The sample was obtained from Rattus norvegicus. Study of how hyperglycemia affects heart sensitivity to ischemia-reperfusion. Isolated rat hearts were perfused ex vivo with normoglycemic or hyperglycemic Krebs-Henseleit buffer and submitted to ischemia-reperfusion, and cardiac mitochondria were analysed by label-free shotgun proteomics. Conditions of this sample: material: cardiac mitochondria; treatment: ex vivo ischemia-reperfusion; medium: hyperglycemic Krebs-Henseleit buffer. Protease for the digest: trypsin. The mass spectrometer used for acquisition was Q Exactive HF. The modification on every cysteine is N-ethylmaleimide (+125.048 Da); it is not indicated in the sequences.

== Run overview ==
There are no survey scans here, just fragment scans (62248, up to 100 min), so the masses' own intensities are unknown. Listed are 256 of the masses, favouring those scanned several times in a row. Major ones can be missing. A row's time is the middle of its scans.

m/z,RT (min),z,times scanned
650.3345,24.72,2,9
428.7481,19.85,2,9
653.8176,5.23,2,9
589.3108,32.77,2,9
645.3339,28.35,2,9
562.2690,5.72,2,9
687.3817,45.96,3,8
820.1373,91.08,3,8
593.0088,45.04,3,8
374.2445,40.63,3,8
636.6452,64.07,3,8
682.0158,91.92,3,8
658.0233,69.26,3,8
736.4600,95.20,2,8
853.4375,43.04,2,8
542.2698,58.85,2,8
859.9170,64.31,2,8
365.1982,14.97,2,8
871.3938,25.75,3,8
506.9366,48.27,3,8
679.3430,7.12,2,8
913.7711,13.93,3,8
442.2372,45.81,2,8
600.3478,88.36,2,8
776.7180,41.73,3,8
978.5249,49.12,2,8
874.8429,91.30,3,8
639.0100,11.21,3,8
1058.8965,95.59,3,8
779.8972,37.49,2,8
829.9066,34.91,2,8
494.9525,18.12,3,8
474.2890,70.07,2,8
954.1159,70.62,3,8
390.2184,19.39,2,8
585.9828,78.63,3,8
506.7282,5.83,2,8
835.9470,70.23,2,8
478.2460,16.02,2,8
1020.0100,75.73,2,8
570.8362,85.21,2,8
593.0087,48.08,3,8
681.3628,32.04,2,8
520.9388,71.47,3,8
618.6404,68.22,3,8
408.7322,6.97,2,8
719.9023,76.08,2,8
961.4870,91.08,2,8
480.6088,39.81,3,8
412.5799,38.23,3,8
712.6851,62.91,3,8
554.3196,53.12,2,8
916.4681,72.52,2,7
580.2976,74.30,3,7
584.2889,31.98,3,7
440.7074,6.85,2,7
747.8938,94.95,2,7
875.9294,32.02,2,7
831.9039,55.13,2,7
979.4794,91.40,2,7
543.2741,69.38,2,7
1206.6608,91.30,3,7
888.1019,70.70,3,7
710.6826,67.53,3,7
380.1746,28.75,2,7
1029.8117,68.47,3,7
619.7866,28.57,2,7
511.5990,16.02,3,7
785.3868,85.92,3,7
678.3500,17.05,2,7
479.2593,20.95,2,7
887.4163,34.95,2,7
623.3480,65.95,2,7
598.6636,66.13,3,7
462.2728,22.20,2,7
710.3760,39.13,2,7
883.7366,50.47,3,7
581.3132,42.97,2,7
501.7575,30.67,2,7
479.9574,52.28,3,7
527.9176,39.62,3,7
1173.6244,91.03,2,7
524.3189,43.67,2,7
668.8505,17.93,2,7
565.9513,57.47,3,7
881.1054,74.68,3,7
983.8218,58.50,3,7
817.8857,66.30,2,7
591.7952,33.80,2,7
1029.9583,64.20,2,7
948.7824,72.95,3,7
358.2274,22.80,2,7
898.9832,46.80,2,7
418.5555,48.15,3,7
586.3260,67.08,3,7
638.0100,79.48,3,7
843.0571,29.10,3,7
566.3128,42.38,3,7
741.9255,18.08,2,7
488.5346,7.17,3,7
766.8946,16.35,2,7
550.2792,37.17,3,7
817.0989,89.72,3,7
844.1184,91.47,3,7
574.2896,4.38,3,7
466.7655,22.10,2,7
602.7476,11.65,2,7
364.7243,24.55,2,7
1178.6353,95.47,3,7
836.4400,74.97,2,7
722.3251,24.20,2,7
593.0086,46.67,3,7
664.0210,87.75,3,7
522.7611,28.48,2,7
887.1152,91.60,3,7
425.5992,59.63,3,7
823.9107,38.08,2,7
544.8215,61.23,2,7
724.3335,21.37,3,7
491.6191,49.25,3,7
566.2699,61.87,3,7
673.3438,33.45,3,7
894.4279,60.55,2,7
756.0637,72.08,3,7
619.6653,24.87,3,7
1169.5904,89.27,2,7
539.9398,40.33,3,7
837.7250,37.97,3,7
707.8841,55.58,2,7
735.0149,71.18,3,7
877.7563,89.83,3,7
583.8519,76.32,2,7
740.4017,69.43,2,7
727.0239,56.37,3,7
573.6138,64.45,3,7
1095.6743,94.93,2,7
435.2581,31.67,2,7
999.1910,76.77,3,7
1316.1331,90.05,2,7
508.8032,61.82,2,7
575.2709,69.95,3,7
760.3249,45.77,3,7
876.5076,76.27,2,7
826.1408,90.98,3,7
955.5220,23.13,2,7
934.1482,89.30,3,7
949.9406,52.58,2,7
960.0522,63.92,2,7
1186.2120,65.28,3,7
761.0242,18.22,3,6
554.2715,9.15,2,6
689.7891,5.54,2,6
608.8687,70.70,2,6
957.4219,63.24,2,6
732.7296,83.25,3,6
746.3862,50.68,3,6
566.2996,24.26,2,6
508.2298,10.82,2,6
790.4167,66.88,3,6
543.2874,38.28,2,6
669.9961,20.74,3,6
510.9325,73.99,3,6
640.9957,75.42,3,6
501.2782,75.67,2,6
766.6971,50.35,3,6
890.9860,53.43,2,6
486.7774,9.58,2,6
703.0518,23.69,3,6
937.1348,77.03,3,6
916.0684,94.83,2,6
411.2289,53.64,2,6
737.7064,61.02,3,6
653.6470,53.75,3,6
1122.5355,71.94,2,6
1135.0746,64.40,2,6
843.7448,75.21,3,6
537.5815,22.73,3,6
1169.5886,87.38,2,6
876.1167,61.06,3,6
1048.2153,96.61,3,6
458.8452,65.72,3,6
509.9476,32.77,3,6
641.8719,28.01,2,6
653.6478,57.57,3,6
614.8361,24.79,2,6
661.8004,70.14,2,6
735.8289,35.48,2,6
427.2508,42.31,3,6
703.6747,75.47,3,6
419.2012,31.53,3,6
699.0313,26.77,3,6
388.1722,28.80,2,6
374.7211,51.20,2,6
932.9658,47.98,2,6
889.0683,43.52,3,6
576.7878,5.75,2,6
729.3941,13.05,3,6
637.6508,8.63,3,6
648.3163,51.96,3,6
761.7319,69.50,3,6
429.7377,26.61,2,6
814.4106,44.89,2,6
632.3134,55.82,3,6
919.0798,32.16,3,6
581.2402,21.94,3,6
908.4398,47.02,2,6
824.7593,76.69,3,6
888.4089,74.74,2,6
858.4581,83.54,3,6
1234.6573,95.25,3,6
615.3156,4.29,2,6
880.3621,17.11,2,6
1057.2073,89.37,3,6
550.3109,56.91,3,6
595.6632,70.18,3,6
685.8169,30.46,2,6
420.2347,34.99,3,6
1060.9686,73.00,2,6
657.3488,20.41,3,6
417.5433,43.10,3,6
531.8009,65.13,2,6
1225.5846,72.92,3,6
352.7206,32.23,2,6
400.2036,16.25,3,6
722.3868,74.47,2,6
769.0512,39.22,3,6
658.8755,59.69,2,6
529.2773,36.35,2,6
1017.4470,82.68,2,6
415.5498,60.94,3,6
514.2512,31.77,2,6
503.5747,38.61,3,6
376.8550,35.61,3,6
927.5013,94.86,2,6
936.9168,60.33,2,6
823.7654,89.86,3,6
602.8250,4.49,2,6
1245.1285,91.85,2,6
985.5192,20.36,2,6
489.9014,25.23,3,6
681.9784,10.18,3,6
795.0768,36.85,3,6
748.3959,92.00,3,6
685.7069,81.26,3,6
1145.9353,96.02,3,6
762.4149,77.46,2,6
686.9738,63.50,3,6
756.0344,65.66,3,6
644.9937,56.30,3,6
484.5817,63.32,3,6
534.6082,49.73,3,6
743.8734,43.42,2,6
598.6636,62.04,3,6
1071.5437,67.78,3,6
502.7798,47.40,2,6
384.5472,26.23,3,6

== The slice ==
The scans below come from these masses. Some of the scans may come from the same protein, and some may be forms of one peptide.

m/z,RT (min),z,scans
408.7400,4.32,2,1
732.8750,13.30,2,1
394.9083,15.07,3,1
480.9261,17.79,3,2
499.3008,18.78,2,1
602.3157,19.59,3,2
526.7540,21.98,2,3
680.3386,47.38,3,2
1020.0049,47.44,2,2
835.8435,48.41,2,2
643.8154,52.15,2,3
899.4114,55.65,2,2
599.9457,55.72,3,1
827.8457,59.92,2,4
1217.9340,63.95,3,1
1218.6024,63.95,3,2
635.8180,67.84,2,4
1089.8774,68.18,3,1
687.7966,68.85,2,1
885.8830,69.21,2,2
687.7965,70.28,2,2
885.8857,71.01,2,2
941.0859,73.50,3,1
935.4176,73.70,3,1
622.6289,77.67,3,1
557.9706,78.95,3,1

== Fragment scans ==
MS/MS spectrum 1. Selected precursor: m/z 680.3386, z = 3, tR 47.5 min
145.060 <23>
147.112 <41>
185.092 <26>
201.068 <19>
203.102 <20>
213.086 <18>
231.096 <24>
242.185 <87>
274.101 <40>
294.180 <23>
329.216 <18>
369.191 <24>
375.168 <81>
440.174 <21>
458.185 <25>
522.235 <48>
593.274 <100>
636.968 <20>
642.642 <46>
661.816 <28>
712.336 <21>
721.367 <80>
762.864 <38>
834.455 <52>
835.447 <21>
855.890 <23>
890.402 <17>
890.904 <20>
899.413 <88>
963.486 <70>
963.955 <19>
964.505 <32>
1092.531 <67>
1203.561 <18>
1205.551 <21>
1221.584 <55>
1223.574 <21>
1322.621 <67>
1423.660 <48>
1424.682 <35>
Fragment matches: 147.112 [y1 +K], 375.168 [y2 +C], 522.235 [y3 +F], 593.274 [y4 +A], 721.367 [y5 +K], 834.455 [y6 +I], 963.486 [y7 +E], 1092.531 [y8 +E], 1221.584 [y9 +E], 1322.621 [y10 +T], 661.816 [y10++], 1423.660 [y11 +T], 712.336 [y11++], 762.864 [y12++ +T], 855.890 [y14++ +GE], 899.413 [y15++ +S], 642.642 [y16+++ +K], 242.185 [b2 +LK], 329.216 [b3 +S], 1205.551 [b11], 1203.561 [y9-H2O], 890.402 [y15-H2O++], 890.904 [y15-NH3++], 145.060 [int(SG)], 185.092 [int(TT-H2O)], 203.102 [int(TT)], 213.086 [int(ET-H2O)], 231.096 [int(ET)], 274.101 [int(SGE)]
Assignment: LKSGETTTEEEIKAFCK
How sure: firm

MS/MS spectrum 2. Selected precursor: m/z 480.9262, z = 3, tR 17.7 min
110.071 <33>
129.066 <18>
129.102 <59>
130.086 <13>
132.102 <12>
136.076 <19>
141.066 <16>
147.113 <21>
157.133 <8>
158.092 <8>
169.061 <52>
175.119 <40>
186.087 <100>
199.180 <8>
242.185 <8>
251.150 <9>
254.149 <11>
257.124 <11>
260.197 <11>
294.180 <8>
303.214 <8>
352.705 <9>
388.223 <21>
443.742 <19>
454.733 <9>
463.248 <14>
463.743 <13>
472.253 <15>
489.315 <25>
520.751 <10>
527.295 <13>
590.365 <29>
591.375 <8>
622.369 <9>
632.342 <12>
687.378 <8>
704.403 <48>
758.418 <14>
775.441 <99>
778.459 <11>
Fragment matches: 132.102 [y1 +L], 260.197 [y2 +K], 527.295 [b4], 242.185 [y2-H2O], 110.071 [immonium H]
Assignment: LREQM[Oxidation]EQHLKL
How sure: good

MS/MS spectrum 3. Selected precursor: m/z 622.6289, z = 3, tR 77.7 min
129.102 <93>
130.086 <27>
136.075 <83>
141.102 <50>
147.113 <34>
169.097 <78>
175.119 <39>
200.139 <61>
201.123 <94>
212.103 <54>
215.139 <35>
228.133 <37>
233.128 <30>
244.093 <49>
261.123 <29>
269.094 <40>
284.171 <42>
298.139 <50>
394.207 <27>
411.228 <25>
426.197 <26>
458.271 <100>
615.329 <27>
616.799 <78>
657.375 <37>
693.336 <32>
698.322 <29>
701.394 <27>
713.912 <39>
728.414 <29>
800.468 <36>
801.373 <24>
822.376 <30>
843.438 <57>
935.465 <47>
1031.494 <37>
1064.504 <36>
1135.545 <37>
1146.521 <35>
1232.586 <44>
Fragment matches: 147.113 [y1 +K], 284.171 [y2 +H], 693.336 [y5 +DFF], 822.376 [y6 +E], 935.465 [y7 +L], 1064.504 [y8 +E], 1135.545 [y9 +A], 1232.586 [y10 +P], 616.799 [y10++], 698.322 [y11++ +Y], 244.093 [b3 +GGE], 129.102 [y1-H2O], 130.086 [y1-NH3], 298.139 [int(PAE)], 136.075 [immonium Y]
Assignment: GGENIYPAELEDFFHK
How sure: firm
Probably co-isolated: VDGMDILCVR [z=2] - 175.119 [y1], 615.329 [y4], 728.414 [y5], 843.438 [y6], 1031.494 [y8], 1146.521 [y9]

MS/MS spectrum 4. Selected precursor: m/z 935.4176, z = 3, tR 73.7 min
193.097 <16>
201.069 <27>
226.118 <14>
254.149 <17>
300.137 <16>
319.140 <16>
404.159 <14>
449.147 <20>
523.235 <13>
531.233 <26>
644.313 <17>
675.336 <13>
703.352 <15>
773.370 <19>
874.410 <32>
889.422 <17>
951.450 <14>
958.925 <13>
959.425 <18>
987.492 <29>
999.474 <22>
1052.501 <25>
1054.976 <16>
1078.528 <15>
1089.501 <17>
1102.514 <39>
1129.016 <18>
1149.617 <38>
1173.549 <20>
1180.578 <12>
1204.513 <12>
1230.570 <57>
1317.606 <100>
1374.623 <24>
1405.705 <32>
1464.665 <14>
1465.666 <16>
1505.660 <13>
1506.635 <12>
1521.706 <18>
Fragment matches: 675.336 [y6], 951.450 [y8 +FE], 1052.501 [y9 +T], 1180.578 [y10 +K], 1405.705 [y12 +PQ], 703.352 [y12++], 889.422 [y15++ +WGE], 999.474 [y17++ +GY], 1129.016 [y19++ +MQ], 449.147 [b3 +GYC], 1054.976 [y18-NH3++], 193.097 [a2]
Assignment: GYCVMQGYWGEPQKTFETVGQDR
How sure: good
Probably co-isolated: MTNGFSGADLTEICQR [z=2] - 404.159 [b4], 531.233 [y3], 644.313 [y4], 874.410 [y6], 987.492 [y7], 1102.514 [y8], 1173.549 [y9], 1230.570 [y10], 1317.606 [y11], 1464.665 [y12]

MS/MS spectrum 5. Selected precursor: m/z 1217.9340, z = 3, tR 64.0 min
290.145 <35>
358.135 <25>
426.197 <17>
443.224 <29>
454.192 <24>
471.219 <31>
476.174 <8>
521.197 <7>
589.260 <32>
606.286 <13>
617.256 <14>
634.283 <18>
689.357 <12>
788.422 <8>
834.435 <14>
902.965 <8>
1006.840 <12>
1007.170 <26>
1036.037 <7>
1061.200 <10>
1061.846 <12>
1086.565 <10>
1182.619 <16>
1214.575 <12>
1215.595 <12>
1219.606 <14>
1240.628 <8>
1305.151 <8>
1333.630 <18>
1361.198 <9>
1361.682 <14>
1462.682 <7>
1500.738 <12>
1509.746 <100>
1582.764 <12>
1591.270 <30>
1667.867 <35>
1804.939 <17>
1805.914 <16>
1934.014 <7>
Fragment matches: 290.145 [y2 +DR], 689.357 [y6], 788.422 [y7 +V], 1667.867 [y15], 834.435 [y15++], 1804.939 [y16 +H], 902.965 [y16++], 1182.619 [y20++], 1361.198 [y23++ +LED], 1509.746 [y26++ +PAE], 1591.270 [y27++ +Y], 358.135 [b4], 471.219 [b5 +I], 634.283 [b6 +Y], 1500.738 [y26-H2O++], 1582.764 [y27-NH3++], 454.192 [b5-NH3], 617.256 [b6-NH3], 443.224 [a5], 606.286 [a6]
Assignment: GGENIYPAELEDFFHKHPQVQEAQVVGVKDDR
How sure: good

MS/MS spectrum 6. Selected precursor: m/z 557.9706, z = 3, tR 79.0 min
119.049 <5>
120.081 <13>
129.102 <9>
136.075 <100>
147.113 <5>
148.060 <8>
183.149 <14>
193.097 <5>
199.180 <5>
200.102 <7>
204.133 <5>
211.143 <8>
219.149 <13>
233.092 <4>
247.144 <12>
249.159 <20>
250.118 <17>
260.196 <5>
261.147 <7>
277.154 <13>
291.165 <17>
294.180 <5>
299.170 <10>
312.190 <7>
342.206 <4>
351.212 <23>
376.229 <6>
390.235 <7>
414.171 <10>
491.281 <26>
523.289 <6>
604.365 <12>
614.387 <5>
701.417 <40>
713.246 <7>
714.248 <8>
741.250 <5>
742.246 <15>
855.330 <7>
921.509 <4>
Fragment matches: 147.113 [y1 +K], 204.133 [y2 +G], 291.165 [y3 +S], 390.235 [y4 +V], 491.281 [y5 +T], 604.365 [y6 +L], 701.417 [y7 +P], 351.212 [y7++], 921.509 [y9 +GY], 277.154 [b2 +YI], 523.289 [b4 +VF], 129.102 [y1-H2O], 342.206 [y7-H2O++], 249.159 [a2], 183.149 [int(PL-CO)], 211.143 [int(PL)], 219.149 [int(VF-CO)], 247.144 [int(VF)], 294.180 [int(PLT-H2O)], 312.190 [int(PLT)], 120.081 [immonium F], 136.075 [immonium Y]
Assignment: YIVFVEGYPLTVSGK
How sure: firm

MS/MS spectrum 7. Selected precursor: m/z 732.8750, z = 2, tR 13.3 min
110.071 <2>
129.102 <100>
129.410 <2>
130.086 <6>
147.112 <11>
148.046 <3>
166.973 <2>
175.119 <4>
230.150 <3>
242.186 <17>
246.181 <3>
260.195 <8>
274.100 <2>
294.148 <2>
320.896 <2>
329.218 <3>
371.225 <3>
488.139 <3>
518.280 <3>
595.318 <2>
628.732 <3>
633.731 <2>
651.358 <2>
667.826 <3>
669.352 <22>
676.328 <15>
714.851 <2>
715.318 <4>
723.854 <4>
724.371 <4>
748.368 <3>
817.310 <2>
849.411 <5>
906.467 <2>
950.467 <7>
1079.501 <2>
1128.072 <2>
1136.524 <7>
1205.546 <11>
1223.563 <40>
Relative to scan 1, the neutral mass is about 574.26 Da lighter. Shared peaks include that scan's b2, b3, b11 and y1. Shifted by that mass: that scan's y6 to 260.195 (y2 here), y8 to 518.280 (y4 here), y10 to 748.368 (y6 here), y11 to 849.411 (y7 here).
Fragment matches: 147.112 [y1 +K], 260.195 [y2 +I], 518.280 [y4 +EE], 748.368 [y6 +TE], 849.411 [y7 +T], 950.467 [y8 +T], 1079.501 [y9 +E], 1136.524 [y10 +G], 1223.563 [y11 +S], 676.328 [y12++ +K], 242.186 [b2 +LK], 329.218 [b3 +S], 1205.546 [b11], 129.102 [y1-H2O], 130.086 [y1-NH3], 371.225 [y3-H2O], 667.826 [y12-NH3++], 274.100 [int(SGE)]
Assignment: LKSGETTTEEEIK
How sure: firm

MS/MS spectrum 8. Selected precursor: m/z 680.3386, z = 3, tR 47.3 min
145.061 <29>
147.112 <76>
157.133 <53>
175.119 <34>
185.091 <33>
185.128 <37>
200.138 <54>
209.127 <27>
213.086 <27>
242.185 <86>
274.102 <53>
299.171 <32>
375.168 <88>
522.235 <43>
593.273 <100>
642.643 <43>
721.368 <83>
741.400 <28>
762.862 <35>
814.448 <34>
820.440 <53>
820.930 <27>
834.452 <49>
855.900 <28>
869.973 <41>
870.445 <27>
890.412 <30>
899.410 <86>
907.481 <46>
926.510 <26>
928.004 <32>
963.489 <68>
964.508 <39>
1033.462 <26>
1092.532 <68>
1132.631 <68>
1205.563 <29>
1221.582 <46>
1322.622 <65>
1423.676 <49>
Same precursor as scan 1 and at about the same time. The peaks in common include that scan's y8, y9, y10, y11, y12++, y14++, y15++ and y16+++.
Fragment matches: 147.112 [y1 +K], 375.168 [y2 +C], 522.235 [y3 +F], 593.273 [y4 +A], 721.368 [y5 +K], 834.452 [y6 +I], 963.489 [y7 +E], 1092.532 [y8 +E], 1221.582 [y9 +E], 1322.622 [y10 +T], 1423.676 [y11 +T], 762.862 [y12++ +T], 855.900 [y14++ +GE], 899.410 [y15++ +S], 642.643 [y16+++ +K], 242.185 [b2 +LK], 890.412 [y15-H2O++], 145.061 [int(SG)], 200.138 [int(KA)], 274.102 [int(SGE)]
Assignment: LKSGETTTEEEIKAFCK
How sure: firm

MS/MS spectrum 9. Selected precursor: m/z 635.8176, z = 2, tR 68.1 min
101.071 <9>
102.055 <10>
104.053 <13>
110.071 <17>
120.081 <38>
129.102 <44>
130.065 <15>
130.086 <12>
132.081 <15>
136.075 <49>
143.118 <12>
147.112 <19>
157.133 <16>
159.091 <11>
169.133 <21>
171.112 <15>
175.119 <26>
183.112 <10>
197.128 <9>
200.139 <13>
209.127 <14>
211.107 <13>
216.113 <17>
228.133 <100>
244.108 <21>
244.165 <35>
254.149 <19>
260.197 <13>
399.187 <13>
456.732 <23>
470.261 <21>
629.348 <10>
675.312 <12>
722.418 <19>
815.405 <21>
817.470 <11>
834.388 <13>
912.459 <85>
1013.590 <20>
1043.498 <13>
Fragment matches: 175.119 [y1 +R], 629.348 [y4 +LCI], 815.405 [y6 +GE], 912.459 [y7 +P], 456.732 [y7++], 1043.498 [y8 +M], 228.133 [b2 +LN], 211.107 [b2-NH3], 200.139 [a2], 102.055 [immonium E], 104.053 [immonium M]
Assignment: LNMPGELCIR
How sure: firm

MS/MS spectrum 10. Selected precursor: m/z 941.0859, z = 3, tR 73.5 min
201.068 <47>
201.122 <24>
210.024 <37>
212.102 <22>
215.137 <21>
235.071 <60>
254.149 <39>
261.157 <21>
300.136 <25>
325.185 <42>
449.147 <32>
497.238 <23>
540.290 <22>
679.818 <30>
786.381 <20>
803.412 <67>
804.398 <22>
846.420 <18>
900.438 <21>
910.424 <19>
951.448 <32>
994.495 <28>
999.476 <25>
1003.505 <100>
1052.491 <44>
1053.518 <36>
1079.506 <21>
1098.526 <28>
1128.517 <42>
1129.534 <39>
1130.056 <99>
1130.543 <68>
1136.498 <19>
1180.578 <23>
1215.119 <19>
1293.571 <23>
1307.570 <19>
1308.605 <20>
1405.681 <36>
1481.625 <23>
Fragment matches: 804.398 [y7], 951.448 [y8 +F], 1052.491 [y9 +T], 1180.578 [y10 +K], 1405.681 [y12 +PQ], 999.476 [y17++], 449.147 [b3 +GYC], 786.381 [y7-H2O], 1128.517 [y19-NH3++]
Assignment: GYCVM[Oxidation]QGYWGEPQKTFETVGQDR picked at isotope +1
How sure: good

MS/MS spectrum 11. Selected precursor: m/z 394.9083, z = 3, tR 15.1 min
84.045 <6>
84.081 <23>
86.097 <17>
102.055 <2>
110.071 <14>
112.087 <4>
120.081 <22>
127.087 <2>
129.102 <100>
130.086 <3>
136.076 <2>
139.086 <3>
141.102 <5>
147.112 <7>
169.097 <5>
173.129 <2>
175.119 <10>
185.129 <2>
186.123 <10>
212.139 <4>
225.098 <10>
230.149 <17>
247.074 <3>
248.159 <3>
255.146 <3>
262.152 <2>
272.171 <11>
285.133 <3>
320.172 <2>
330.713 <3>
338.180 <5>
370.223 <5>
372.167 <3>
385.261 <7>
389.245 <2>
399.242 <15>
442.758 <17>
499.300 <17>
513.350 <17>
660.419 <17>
Fragment matches: 175.119 [y1 +R], 272.171 [y2 +P], 513.350 [y4 +KI], 660.419 [y5 +F], 330.713 [y5++], 399.242 [y6++ +H], 442.758 [y7++ +S], 499.300 [y8++ +I], 186.123 [b2 +GK], 262.152 [b5++ +ISH], 255.146 [y2-NH3], 169.097 [b2-NH3], 141.102 [b3-H2O++], 225.098 [int(SH)], 285.133 [int(HF)], 320.172 [int(ISH-H2O)], 338.180 [int(ISH)], 372.167 [int(SHF)], 84.081 [immonium K-NH3], 86.097 [immonium L/I], 110.071 [immonium H], 112.087 [immonium R-NH3], 120.081 [immonium F]
Assignment: GKISHFKIPR
How sure: firm

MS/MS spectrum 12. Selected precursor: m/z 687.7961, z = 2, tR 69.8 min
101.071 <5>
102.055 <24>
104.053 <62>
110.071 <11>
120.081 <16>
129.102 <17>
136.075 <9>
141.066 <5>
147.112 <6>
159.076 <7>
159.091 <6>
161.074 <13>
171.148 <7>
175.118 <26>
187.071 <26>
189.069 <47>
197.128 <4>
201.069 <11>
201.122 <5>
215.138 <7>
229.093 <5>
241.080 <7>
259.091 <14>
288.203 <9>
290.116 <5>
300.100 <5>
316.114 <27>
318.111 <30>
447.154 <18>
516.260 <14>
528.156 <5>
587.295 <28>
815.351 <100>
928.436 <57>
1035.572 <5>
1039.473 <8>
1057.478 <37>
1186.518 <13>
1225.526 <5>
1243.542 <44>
Fragment matches: 175.118 [y1 +R], 288.203 [y2 +I], 516.260 [y3 +C], 587.295 [y4 +A], 815.351 [y5 +C], 928.436 [y6 +I], 1057.478 [y7 +E], 1186.518 [y8 +E], 1243.542 [y9 +G], 189.069 [b2 +MG], 318.111 [b3 +E], 447.154 [b4 +E], 1039.473 [y7-H2O], 1225.526 [y9-H2O], 300.100 [b3-H2O], 161.074 [a2], 290.116 [a3], 159.076 [int(GE-CO)], 187.071 [int(GE)], 241.080 [int(EE-H2O)], 259.091 [int(EE)], 316.114 [int(GEE)], 528.156 [int(CAC)], 102.055 [immonium E], 104.053 [immonium M]
Assignment: MGEEICACIR
How sure: firm

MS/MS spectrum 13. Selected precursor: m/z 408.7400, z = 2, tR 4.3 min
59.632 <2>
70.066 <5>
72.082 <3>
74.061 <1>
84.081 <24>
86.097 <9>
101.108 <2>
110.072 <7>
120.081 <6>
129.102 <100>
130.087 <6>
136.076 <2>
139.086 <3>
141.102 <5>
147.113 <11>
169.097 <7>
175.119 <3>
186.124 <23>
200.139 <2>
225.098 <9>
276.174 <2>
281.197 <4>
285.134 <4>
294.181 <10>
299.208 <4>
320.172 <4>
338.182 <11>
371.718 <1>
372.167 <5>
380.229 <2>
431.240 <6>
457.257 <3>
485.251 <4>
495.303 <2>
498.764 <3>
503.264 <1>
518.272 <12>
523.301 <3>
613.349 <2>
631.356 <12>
Against scan 11, the neutral mass is about 366.24 Da lighter. Recurring here: scan 11's b2. Moved by the same mass: scan 11's y4 to 147.113 (y1 here), y5 to 294.181 (y2 here).
Fragment matches: 147.113 [y1 +K], 294.181 [y2 +F], 431.240 [y3 +H], 518.272 [y4 +S], 631.356 [y5 +I], 380.229 [y6++ +K], 186.124 [b2 +GK], 299.208 [b3 +I], 523.301 [b5 +SH], 129.102 [y1-H2O], 130.087 [y1-NH3], 613.349 [y5-H2O], 371.718 [y6-NH3++], 169.097 [b2-NH3], 281.197 [b3-H2O], 495.303 [a5], 320.172 [int(ISH-H2O)], 338.182 [int(ISH)], 372.167 [int(SHF)], 485.251 [int(ISHF)], 84.081 [immonium K-NH3], 86.097 [immonium L/I], 101.108 [immonium K], 110.072 [immonium H], 120.081 [immonium F]
Assignment: GKISHFK
How sure: firm

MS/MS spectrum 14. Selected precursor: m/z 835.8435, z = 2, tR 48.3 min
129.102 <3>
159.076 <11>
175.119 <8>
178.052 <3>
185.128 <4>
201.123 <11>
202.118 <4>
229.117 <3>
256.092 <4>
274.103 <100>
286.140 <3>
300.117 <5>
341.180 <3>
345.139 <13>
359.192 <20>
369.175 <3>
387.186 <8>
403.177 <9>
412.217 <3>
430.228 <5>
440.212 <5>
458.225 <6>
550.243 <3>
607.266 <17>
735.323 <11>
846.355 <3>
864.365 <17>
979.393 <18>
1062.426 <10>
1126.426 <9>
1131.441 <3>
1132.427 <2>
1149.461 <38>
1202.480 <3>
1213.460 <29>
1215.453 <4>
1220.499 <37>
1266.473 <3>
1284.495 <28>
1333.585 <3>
Fragment matches: 175.119 [y1 +R], 403.177 [y2 +C], 550.243 [y3 +F], 607.266 [y4 +G], 735.323 [y5 +Q], 864.365 [y6 +E], 979.393 [y7 +D], 1126.426 [y8 +M[Oxidation]], 1213.460 [y9 +S], 1284.495 [y10 +A], 159.076 [b2 +TG], 274.103 [b3 +D], 387.186 [b4 +I], 458.225 [b5 +A], 846.355 [y6-H2O], 1062.426 [y8-CH4SO], 1149.461 [y9-CH4SO], 1220.499 [y10-CH4SO], 1333.585 [y11-CH4SO], 256.092 [b3-H2O], 369.175 [b4-H2O], 440.212 [b5-H2O], 359.192 [a4], 430.228 [a5], 185.128 [int(IA)], 201.123 [int(DI-CO)], 229.117 [int(DI)], 286.140 [int(GDI)]
Assignment: TGDIASM[Oxidation]DEQGFCR
How sure: firm

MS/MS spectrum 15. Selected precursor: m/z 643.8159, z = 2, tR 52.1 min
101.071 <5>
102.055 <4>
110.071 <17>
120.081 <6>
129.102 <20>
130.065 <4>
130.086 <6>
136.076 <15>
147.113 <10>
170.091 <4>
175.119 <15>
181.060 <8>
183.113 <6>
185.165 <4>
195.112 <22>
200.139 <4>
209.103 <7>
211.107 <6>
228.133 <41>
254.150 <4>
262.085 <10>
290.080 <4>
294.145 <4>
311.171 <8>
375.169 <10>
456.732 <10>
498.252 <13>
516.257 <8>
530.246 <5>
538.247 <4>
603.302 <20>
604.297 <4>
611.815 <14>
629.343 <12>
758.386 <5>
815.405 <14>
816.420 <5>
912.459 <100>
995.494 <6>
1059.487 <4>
Compared with scan 9, the neutral mass is about 16.00 Da heavier. Shared peaks include that scan's b2, y1, y4, y6, y7 and y7++. Shifted by that mass: that scan's y8 to 1059.487.
Fragment matches: 175.119 [y1 +R], 516.257 [y3 +CI], 629.343 [y4 +L], 758.386 [y5 +E], 815.405 [y6 +G], 912.459 [y7 +P], 456.732 [y7++], 1059.487 [y8 +M[Oxidation]], 530.246 [y8++], 228.133 [b2 +LN], 375.169 [b3 +M[Oxidation]], 995.494 [y8-CH4SO], 498.252 [y8-CH4SO++], 211.107 [b2-NH3], 311.171 [b3-CH4SO], 200.139 [a2], 611.815 [p-CH4SO++], 262.085 [int(NM[Oxidation])], 102.055 [immonium E]
Assignment: LNM[Oxidation]PGELCIR
How sure: firm

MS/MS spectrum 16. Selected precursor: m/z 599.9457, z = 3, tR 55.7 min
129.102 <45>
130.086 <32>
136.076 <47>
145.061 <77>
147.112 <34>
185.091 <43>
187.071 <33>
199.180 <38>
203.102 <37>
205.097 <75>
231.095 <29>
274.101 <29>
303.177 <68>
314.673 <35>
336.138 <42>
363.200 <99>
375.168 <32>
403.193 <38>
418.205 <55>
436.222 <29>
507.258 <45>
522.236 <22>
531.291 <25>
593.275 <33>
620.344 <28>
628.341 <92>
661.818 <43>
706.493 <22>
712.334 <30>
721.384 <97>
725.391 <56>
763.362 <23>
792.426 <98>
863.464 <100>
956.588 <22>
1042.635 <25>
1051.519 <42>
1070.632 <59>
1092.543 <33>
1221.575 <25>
Relative to scan 1, this peptide measures about 241.18 Da lighter. Recurring here: that scan's y1, y2, y3, y4, y8, y9 and y10++.
Fragment matches: 147.112 [y1 +K], 375.168 [y2 +C], 522.236 [y3 +F], 593.275 [y4 +A], 1092.543 [y8], 1221.575 [y9 +E], 661.818 [y10++ +T], 145.061 [b2 +SG], 274.101 [b3 +E], 712.334 [b13++], 129.102 [y1-H2O], 130.086 [y1-NH3]
Assignment: SGETTTEEEIKAFCK
How sure: firm
Probably co-isolated: FGMAATLAGTMK [z=2] - 205.097 [b2], 336.138 [b3], 436.222 [y4], 507.258 [y5], 620.344 [y6], 792.426 [y8], 863.464 [y9], 1051.519 [y11]

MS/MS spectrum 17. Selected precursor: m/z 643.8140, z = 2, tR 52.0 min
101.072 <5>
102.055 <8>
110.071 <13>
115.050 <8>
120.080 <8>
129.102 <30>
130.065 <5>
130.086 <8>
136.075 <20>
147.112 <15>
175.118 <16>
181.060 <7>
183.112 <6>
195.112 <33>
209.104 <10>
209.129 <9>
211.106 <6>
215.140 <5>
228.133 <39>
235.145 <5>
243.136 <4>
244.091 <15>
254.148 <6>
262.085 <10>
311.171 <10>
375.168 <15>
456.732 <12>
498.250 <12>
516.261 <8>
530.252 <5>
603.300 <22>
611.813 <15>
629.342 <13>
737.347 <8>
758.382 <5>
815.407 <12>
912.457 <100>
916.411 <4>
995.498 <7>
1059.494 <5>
The same precursor as scan 15 and at about the same time. Recurring here: scan 15's y3, y4, y5, y6, y7, y7++, y8 and y8++.
Fragment matches: 175.118 [y1 +R], 516.261 [y3 +CI], 629.342 [y4 +L], 758.382 [y5 +E], 815.407 [y6 +G], 912.457 [y7 +P], 456.732 [y7++], 1059.494 [y8 +M[Oxidation]], 530.252 [y8++], 228.133 [b2 +LN], 375.168 [b3 +M[Oxidation]], 498.250 [y3-H2O], 995.498 [y8-CH4SO], 211.106 [b2-NH3], 311.171 [b3-CH4SO], 611.813 [p-CH4SO++], 262.085 [int(NM[Oxidation])], 102.055 [immonium E]
Assignment: LNM[Oxidation]PGELCIR
How sure: firm

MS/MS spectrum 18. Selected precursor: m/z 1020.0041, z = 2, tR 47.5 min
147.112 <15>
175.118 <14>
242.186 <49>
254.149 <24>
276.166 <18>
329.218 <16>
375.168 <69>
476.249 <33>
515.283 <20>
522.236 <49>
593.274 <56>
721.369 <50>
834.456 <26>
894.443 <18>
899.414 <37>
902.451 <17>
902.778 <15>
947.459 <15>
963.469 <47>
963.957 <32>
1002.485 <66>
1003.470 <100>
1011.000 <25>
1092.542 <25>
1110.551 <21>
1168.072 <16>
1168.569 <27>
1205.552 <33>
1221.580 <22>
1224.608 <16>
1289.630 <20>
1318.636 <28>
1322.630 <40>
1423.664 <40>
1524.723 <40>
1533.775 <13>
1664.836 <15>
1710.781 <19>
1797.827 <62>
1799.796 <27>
The same neutral mass as scan 1, at another charge and at about the same time. Recurring here: that scan's y4, y5, y6, y8, y9, y10, y11 and y15++.
Fragment matches: 147.112 [y1 +K], 375.168 [y2 +C], 522.236 [y3 +F], 593.274 [y4 +A], 721.369 [y5 +K], 834.456 [y6 +I], 1092.542 [y8 +EE], 1221.580 [y9 +E], 1322.630 [y10 +T], 1423.664 [y11 +T], 1524.723 [y12 +T], 1710.781 [y14 +GE], 1797.827 [y15 +S], 899.414 [y15++], 963.469 [y16++ +K], 242.186 [b2 +LK], 329.218 [b3 +S], 515.283 [b5 +GE], 947.459 [b9], 1205.552 [b11 +EE], 1318.636 [b12 +I], 1664.836 [b15 +KAF], 1011.000 [p-H2O++]
Assignment: LKSGETTTEEEIKAFCK
How sure: firm

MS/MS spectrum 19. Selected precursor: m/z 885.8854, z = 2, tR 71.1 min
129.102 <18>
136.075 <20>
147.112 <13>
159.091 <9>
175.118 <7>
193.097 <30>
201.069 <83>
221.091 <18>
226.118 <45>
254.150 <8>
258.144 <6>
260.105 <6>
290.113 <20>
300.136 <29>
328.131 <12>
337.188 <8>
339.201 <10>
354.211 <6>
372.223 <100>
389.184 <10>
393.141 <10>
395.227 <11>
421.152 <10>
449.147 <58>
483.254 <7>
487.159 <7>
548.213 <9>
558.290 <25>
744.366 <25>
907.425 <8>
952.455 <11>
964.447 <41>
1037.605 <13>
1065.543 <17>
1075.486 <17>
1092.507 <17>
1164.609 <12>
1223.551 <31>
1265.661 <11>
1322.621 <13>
Fragment matches: 147.112 [y1 +K], 372.223 [y3 +PQ], 558.290 [y5 +GE], 744.366 [y6 +W], 907.425 [y7 +Y], 964.447 [y8 +G], 1092.507 [y9 +Q], 1223.551 [y10 +M], 1322.621 [y11 +V], 221.091 [b2 +GY], 449.147 [b3 +C], 548.213 [b4 +V], 129.102 [y1-H2O], 258.144 [y2-NH3], 354.211 [y3-H2O], 483.254 [y4-H2O], 1075.486 [y9-NH3], 193.097 [a2], 421.152 [a3], 226.118 [int(PQ)], 260.105 [int(MQ)], 300.136 [int(CV-CO)], 328.131 [int(CV)], 136.075 [immonium Y], 159.091 [immonium W]
Assignment: GYCVMQGYWGEPQK
How sure: firm

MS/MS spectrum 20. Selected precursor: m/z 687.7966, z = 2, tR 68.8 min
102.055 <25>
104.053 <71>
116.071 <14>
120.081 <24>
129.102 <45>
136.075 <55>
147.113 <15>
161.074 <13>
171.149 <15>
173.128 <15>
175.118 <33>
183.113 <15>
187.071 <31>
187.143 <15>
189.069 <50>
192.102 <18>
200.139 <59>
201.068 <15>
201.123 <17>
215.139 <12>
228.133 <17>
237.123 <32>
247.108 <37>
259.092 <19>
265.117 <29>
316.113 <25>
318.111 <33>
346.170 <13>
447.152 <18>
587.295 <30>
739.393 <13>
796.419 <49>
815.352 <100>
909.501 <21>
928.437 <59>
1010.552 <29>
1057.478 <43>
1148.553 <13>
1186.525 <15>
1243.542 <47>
Same precursor as scan 12. Recurring here: scan 12's b4, y1, y4, y5, y6, y7, y8 and y9.
Fragment matches: 175.118 [y1 +R], 587.295 [y4 +ACI], 815.352 [y5 +C], 928.437 [y6 +I], 1057.478 [y7 +E], 1186.525 [y8 +E], 1243.542 [y9 +G], 189.069 [b2 +MG], 318.111 [b3 +E], 447.152 [b4 +E], 161.074 [a2], 187.071 [int(GE)], 259.092 [int(EE)], 316.113 [int(GEE)], 102.055 [immonium E], 104.053 [immonium M]
Assignment: MGEEICACIR
How sure: firm
Probably co-isolated: YTVTLGGTSFTVK [z=2] - 147.113 [y1], 265.117 [b2], 739.393 [y7], 796.419 [y8], 909.501 [y9], 1010.552 [y10]

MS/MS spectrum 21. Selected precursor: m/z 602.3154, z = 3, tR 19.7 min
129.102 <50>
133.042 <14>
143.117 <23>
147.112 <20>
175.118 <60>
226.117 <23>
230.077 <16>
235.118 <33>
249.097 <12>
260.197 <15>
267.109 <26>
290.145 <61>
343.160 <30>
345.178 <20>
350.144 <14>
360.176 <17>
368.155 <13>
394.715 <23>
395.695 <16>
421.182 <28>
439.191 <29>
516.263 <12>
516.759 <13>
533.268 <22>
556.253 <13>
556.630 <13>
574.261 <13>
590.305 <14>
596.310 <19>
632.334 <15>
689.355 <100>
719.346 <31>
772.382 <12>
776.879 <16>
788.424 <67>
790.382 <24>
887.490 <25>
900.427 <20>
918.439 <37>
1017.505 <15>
Compared with scan 5, this peptide measures about 1846.86 Da lighter. Shared peaks include that scan's y2, y6 and y7.
Fragment matches: 175.118 [y1 +R], 290.145 [y2 +D], 533.268 [y4 +KD], 632.334 [y5 +V], 689.355 [y6 +G], 345.178 [y6++], 788.424 [y7 +V], 394.715 [y7++], 887.490 [y8 +V], 556.630 [y15+++], 235.118 [b2 +HP], 590.305 [b5 +QVQ], 719.346 [b6 +E], 360.176 [b6++], 790.382 [b7 +A], 395.695 [b7++], 918.439 [b8 +Q], 1017.505 [b9 +V], 900.427 [b8-H2O], 596.310 [p-H2O+++], 226.117 [int(PQ)]
Assignment: HPQVQEAQVVGVKDDR
How sure: firm

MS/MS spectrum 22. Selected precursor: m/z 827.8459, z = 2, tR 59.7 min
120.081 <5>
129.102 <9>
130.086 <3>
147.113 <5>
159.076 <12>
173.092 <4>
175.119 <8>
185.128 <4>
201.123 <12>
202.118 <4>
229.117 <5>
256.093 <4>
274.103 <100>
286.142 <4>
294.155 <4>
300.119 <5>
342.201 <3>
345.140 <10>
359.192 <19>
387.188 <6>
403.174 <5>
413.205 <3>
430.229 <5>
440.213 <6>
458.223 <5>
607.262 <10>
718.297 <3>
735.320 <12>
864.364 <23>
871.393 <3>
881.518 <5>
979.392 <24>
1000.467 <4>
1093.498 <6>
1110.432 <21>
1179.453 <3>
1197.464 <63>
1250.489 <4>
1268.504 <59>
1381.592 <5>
Relative to scan 14, the neutral mass is about 16.00 Da lighter. Recurring here: scan 14's b4, b5, y1, y2, y4, y5, y6 and y7. Moved by the same mass: that scan's y8 to 1110.432, y9 to 1197.464, y10 to 1268.504.
Fragment matches: 175.119 [y1 +R], 403.174 [y2 +C], 607.262 [y4 +GF], 735.320 [y5 +Q], 864.364 [y6 +E], 979.392 [y7 +D], 1110.432 [y8 +M], 1197.464 [y9 +S], 1268.504 [y10 +A], 1381.592 [y11 +I], 159.076 [b2 +TG], 274.103 [b3 +D], 387.188 [b4 +I], 458.223 [b5 +A], 718.297 [y5-NH3], 1179.453 [y9-H2O], 1250.489 [y10-H2O], 256.093 [b3-H2O], 440.213 [b5-H2O], 359.192 [a4], 430.229 [a5], 185.128 [int(IA)], 201.123 [int(DI-CO)], 229.117 [int(DI)], 120.081 [immonium F]
Assignment: TGDIASMDEQGFCR
How sure: firm

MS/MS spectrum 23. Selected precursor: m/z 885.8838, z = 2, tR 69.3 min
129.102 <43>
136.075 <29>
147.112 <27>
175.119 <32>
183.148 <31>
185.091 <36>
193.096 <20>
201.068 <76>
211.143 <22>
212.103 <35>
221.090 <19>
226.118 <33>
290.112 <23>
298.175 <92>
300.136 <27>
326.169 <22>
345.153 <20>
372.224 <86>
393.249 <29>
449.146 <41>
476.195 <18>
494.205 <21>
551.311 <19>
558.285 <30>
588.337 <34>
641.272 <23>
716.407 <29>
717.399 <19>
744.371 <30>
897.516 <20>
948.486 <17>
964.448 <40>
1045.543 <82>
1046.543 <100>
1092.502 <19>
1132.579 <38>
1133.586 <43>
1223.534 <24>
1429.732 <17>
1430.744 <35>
The same precursor as scan 19, but 2 min earlier. Recurring here: that scan's b3, y1, y3, y5, y6, y8, y9 and y10.
Fragment matches: 147.112 [y1 +K], 372.224 [y3 +PQ], 558.285 [y5 +GE], 744.371 [y6 +W], 964.448 [y8 +GY], 1092.502 [y9 +Q], 1223.534 [y10 +M], 221.090 [b2 +GY], 449.146 [b3 +C], 129.102 [y1-H2O], 193.096 [a2], 136.075 [immonium Y]
Assignment: GYCVMQGYWGEPQK
How sure: firm

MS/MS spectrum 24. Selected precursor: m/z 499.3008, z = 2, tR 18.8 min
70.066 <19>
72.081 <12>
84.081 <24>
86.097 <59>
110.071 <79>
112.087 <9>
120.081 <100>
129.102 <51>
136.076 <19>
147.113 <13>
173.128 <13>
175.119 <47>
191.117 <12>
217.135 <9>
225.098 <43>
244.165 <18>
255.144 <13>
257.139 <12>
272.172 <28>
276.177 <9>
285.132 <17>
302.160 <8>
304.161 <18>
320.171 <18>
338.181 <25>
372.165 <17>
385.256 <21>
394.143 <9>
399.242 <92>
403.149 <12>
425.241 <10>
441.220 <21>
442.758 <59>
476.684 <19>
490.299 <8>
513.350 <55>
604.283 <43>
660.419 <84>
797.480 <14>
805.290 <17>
Against scan 11, the neutral mass is about 185.12 Da lighter. Recurring here: that scan's y1, y2, y4, y5, y6++ and y7++.
Fragment matches: 175.119 [y1 +R], 272.172 [y2 +P], 385.256 [y3 +I], 513.350 [y4 +K], 660.419 [y5 +F], 797.480 [y6 +H], 399.242 [y6++], 442.758 [y7++ +S], 338.181 [b3 +ISH], 255.144 [y2-NH3], 320.171 [b3-H2O], 173.128 [a2], 490.299 [p-H2O++], 225.098 [int(SH)], 257.139 [int(HF-CO)], 285.132 [int(HF)], 372.165 [int(SHF)], 70.066 [immonium P], 84.081 [immonium K-NH3], 86.097 [immonium L/I], 110.071 [immonium H], 112.087 [immonium R-NH3], 120.081 [immonium F]
Assignment: ISHFKIPR
How sure: firm

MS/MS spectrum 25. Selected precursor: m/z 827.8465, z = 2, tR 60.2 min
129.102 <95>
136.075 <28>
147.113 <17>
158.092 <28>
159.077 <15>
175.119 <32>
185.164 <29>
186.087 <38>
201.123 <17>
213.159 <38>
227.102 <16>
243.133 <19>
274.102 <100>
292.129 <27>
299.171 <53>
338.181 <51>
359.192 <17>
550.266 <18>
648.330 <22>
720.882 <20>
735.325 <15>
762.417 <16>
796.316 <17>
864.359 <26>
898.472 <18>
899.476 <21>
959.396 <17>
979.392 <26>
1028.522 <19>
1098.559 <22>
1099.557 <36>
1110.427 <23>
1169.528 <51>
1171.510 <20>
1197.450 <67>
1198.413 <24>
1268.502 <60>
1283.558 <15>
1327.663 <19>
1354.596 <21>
The same precursor as scan 22. Shared peaks include that scan's b3, y1, y5, y6, y7, y8, y9 and y10.
Fragment matches: 175.119 [y1 +R], 735.325 [y5], 864.359 [y6 +E], 979.392 [y7 +D], 1110.427 [y8 +M], 1197.450 [y9 +S], 1268.502 [y10 +A], 159.077 [b2 +TG], 274.102 [b3 +D], 158.092 [y1-NH3]
Assignment: TGDIASMDEQGFCR
How sure: firm

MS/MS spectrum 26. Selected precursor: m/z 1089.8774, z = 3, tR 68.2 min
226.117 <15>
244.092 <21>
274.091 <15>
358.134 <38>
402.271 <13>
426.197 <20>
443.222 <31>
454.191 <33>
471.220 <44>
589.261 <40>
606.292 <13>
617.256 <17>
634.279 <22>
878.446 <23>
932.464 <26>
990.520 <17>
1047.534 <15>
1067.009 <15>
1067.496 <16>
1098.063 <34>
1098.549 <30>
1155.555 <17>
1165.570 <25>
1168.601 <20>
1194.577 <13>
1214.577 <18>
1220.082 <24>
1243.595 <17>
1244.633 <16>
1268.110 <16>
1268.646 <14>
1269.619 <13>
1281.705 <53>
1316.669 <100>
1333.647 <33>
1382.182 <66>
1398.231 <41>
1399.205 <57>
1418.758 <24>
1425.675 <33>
Fragment matches: 402.271 [y4], 1281.705 [y12], 1418.758 [y13 +H], 1316.669 [y23++], 1398.231 [y24++ +Y], 244.092 [b3 +GGE], 358.134 [b4 +N], 471.220 [b5 +I], 634.279 [b6 +Y], 454.191 [b5-NH3], 617.256 [b6-NH3], 443.222 [a5]
Assignment: GGENIYPAELEDFFHKHPQVQEAQVVGVK picked at isotope +2
How sure: good

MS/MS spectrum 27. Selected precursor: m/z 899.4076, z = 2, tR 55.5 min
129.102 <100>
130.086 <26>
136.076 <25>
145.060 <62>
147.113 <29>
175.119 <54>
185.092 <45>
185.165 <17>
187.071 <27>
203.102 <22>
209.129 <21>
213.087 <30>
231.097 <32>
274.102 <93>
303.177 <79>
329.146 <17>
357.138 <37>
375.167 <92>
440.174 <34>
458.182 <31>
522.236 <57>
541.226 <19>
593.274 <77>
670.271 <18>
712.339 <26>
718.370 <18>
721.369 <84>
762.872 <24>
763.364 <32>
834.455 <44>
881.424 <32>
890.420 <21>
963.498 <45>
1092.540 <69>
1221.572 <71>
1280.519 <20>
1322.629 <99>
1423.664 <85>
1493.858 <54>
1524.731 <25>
The same neutral mass as scan 16, at another charge and at about the same time. Shared peaks include scan 16's b3, b13++, y1, y2, y3, y4, y8 and y9.
Fragment matches: 147.113 [y1 +K], 375.167 [y2 +C], 522.236 [y3 +F], 593.274 [y4 +A], 721.369 [y5 +K], 834.455 [y6 +I], 963.498 [y7 +E], 1092.540 [y8 +E], 1221.572 [y9 +E], 1322.629 [y10 +T], 1524.731 [y12 +TT], 762.872 [y12++], 145.060 [b2 +SG], 274.102 [b3 +E], 1423.664 [b13], 712.339 [b13++], 129.102 [y1-H2O], 130.086 [y1-NH3], 357.138 [b4-H2O], 458.182 [b5-H2O], 890.420 [p-H2O++], 185.092 [int(TT-H2O)], 187.071 [int(GE)], 203.102 [int(TT)], 213.087 [int(ET-H2O)], 231.097 [int(ET)]
Assignment: SGETTTEEEIKAFCK
How sure: good

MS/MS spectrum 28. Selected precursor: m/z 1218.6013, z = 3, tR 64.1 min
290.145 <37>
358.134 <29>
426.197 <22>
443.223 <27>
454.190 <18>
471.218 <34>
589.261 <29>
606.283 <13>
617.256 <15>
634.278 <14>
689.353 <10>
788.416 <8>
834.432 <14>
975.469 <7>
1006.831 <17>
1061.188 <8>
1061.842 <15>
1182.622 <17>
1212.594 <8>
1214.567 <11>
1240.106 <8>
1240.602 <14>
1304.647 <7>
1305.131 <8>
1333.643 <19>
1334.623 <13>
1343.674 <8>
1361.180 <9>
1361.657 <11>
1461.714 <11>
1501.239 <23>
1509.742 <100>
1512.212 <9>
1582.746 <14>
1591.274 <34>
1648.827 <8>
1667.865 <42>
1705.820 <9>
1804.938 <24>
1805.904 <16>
Fragment matches: 290.145 [y2 +DR], 689.353 [y6], 788.416 [y7 +V], 1343.674 [y12], 1667.865 [y15 +PQV], 834.432 [y15++], 1804.938 [y16 +H], 1182.622 [y20++], 1240.106 [y21++ +D], 1304.647 [y22++ +E], 1361.180 [y23++ +L], 1509.742 [y26++ +PAE], 1591.274 [y27++ +Y], 358.134 [b4], 471.218 [b5 +I], 634.278 [b6 +Y], 1501.239 [y26-NH3++], 1582.746 [y27-NH3++], 454.190 [b5-NH3], 617.256 [b6-NH3], 443.223 [a5], 606.283 [a6], 1240.602 [y21++ 13C]
Assignment: GGENIYPAELEDFFHKHPQVQEAQVVGVKDDR picked at isotope +2
How sure: good

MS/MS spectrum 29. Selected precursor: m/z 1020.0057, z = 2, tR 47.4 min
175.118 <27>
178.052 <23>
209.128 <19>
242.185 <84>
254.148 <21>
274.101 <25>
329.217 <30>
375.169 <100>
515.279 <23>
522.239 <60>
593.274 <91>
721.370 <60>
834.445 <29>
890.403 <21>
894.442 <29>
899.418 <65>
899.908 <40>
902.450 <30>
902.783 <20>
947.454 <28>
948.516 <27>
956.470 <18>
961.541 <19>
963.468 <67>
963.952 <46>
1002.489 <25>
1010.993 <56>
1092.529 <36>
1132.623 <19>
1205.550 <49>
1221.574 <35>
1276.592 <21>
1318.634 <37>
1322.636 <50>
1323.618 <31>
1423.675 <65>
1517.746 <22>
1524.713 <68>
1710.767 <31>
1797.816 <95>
Same neutral mass as scan 1, at another charge and at about the same time. Shared peaks include that scan's y4, y5, y6, y8, y9, y10, y11 and y15++.
Fragment matches: 375.169 [y2 +CK], 522.239 [y3 +F], 593.274 [y4 +A], 721.370 [y5 +K], 834.445 [y6 +I], 1092.529 [y8 +EE], 1221.574 [y9 +E], 1322.636 [y10 +T], 1423.675 [y11 +T], 1524.713 [y12 +T], 1710.767 [y14 +GE], 1797.816 [y15 +S], 899.418 [y15++], 963.468 [y16++ +K], 242.185 [b2 +LK], 329.217 [b3 +S], 515.279 [b5 +GE], 947.454 [b9], 1205.550 [b11 +EE], 1318.634 [b12 +I], 1517.746 [b14 +KA], 890.403 [y15-H2O++], 1010.993 [p-H2O++], 274.101 [int(SGE)]
Assignment: LKSGETTTEEEIKAFCK
How sure: firm

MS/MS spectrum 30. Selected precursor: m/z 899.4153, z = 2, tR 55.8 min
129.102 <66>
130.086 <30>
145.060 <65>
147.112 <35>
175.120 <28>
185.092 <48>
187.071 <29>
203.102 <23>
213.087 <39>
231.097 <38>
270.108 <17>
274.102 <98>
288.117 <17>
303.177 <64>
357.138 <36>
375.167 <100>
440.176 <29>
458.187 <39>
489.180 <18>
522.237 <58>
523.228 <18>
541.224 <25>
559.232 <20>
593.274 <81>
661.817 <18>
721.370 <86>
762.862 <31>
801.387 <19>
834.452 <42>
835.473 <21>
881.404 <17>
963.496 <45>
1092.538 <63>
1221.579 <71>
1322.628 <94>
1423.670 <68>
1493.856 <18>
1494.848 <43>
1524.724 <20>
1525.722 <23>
The same neutral mass as scan 16, in a different charge state and at about the same time. The peaks in common include that scan's b3, y1, y2, y3, y4, y8, y9 and y10++.
Fragment matches: 147.112 [y1 +K], 375.167 [y2 +C], 522.237 [y3 +F], 593.274 [y4 +A], 721.370 [y5 +K], 834.452 [y6 +I], 963.496 [y7 +E], 1092.538 [y8 +E], 1221.579 [y9 +E], 1322.628 [y10 +T], 661.817 [y10++], 1524.724 [y12 +TT], 762.862 [y12++], 145.060 [b2 +SG], 274.102 [b3 +E], 129.102 [y1-H2O], 130.086 [y1-NH3], 357.138 [b4-H2O], 458.187 [b5-H2O], 559.232 [b6-H2O], 185.092 [int(TT-H2O)], 187.071 [int(GE)], 203.102 [int(TT)], 213.087 [int(ET-H2O)], 231.097 [int(ET)], 270.108 [int(GET-H2O)], 288.117 [int(GET)], 489.180 [int(TEEE)], 1525.722 [y12 13C]
Assignment: SGETTTEEEIKAFCK
How sure: firm

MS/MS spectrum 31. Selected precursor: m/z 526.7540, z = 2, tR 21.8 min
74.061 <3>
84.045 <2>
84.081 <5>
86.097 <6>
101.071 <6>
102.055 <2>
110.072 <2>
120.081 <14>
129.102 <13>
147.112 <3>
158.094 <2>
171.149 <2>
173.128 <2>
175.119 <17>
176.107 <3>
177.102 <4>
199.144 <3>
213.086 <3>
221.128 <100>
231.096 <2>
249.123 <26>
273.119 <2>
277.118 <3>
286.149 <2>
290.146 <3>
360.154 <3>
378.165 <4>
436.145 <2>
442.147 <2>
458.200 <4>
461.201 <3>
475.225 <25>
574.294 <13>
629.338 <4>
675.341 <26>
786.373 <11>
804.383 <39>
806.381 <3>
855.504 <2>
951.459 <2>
Fragment matches: 175.119 [y1 +R], 290.146 [y2 +D], 475.225 [y4 +GQ], 574.294 [y5 +V], 675.341 [y6 +T], 804.383 [y7 +E], 951.459 [y8 +F], 249.123 [b2 +TF], 378.165 [b3 +E], 158.094 [y1-NH3], 273.119 [y2-NH3], 458.200 [y4-NH3], 786.373 [y7-H2O], 360.154 [b3-H2O], 461.201 [b4-H2O], 74.061 [a1], 221.128 [a2], 213.086 [int(ET-H2O)], 231.096 [int(ET)], 277.118 [int(FE)], 84.045 [immonium E-H2O], 101.071 [immonium Q], 102.055 [immonium E], 120.081 [immonium F]
Assignment: TFETVGQDR
How sure: firm

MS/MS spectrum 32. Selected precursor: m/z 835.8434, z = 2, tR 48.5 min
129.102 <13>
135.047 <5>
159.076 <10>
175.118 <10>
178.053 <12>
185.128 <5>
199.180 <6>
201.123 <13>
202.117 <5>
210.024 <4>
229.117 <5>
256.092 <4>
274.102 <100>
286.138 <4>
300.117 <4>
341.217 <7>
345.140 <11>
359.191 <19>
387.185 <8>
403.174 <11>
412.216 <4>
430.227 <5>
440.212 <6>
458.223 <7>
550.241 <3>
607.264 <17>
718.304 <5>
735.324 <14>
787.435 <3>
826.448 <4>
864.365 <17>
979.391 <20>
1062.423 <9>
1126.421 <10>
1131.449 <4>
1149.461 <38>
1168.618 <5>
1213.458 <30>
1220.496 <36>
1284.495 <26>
Same precursor as scan 14 and at about the same time. Shared peaks include that scan's y3, y4, y5, y6, y7, y8, y9 and y10.
Fragment matches: 175.118 [y1 +R], 403.174 [y2 +C], 550.241 [y3 +F], 607.264 [y4 +G], 735.324 [y5 +Q], 864.365 [y6 +E], 979.391 [y7 +D], 1126.421 [y8 +M[Oxidation]], 1213.458 [y9 +S], 1284.495 [y10 +A], 159.076 [b2 +TG], 274.102 [b3 +D], 387.185 [b4 +I], 458.223 [b5 +A], 1062.423 [y8-CH4SO], 1149.461 [y9-CH4SO], 1220.496 [y10-CH4SO], 256.092 [b3-H2O], 440.212 [b5-H2O], 359.191 [a4], 430.227 [a5], 185.128 [int(IA)], 201.123 [int(DI-CO)], 229.117 [int(DI)], 286.138 [int(GDI)]
Assignment: TGDIASM[Oxidation]DEQGFCR
How sure: firm

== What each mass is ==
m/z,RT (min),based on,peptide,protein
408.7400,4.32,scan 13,GKISHFK,Acsf2
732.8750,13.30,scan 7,LKSGETTTEEEIK,Acsf2
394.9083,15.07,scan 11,GKISHFKIPR,Acsf2
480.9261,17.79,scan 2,LREQM[Oxidation]EQHLKL,Acsf2
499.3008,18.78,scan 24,ISHFKIPR,Acsf2
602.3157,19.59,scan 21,HPQVQEAQVVGVKDDR,Acsf2
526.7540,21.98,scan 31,TFETVGQDR,Acsf2
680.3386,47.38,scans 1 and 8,LKSGETTTEEEIKAFCK,Acsf2
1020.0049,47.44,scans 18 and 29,LKSGETTTEEEIKAFCK,Acsf2
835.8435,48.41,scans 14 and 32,TGDIASM[Oxidation]DEQGFCR,Acsf2
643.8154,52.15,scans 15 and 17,LNM[Oxidation]PGELCIR,Acsf2
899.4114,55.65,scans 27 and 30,SGETTTEEEIKAFCK,Acsf2
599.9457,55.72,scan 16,SGETTTEEEIKAFCK,Acsf2
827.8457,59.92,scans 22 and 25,TGDIASMDEQGFCR,Acsf2
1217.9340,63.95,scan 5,GGENIYPAELEDFFHKHPQVQEAQVVGVKDDR,Acsf2
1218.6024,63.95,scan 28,GGENIYPAELEDFFHKHPQVQEAQVVGVKDDR picked at isotope +2,Acsf2
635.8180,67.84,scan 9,LNMPGELCIR,Acsf2
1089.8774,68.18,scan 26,GGENIYPAELEDFFHKHPQVQEAQVVGVK picked at isotope +2,Acsf2
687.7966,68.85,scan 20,MGEEICACIR,Acsf2
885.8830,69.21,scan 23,GYCVMQGYWGEPQK,Acsf2
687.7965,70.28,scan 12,MGEEICACIR,Acsf2
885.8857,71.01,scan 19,GYCVMQGYWGEPQK,Acsf2
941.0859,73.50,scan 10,GYCVM[Oxidation]QGYWGEPQKTFETVGQDR picked at isotope +1,Acsf2
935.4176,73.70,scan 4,GYCVMQGYWGEPQKTFETVGQDR,Acsf2
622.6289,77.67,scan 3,GGENIYPAELEDFFHK,Acsf2
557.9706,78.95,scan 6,YIVFVEGYPLTVSGK,Acsf2

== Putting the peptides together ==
- Scans 1, 2, 3, 4, 5, 6, 7, 8, 9, 10, 11, 12, 13, 14, 15, 16, 17, 18, 19, 20, 21, 22, 23, 24, 25, 26, 27, 28, 29, 30, 31 and 32: 18 peptides of Medium-chain acyl-CoA ligase ACSF2, mitochondrial (Acsf2, Q499N5). These scans cover residues 455-487, 491-504, 516-599 and 605-615 of its 615 residues.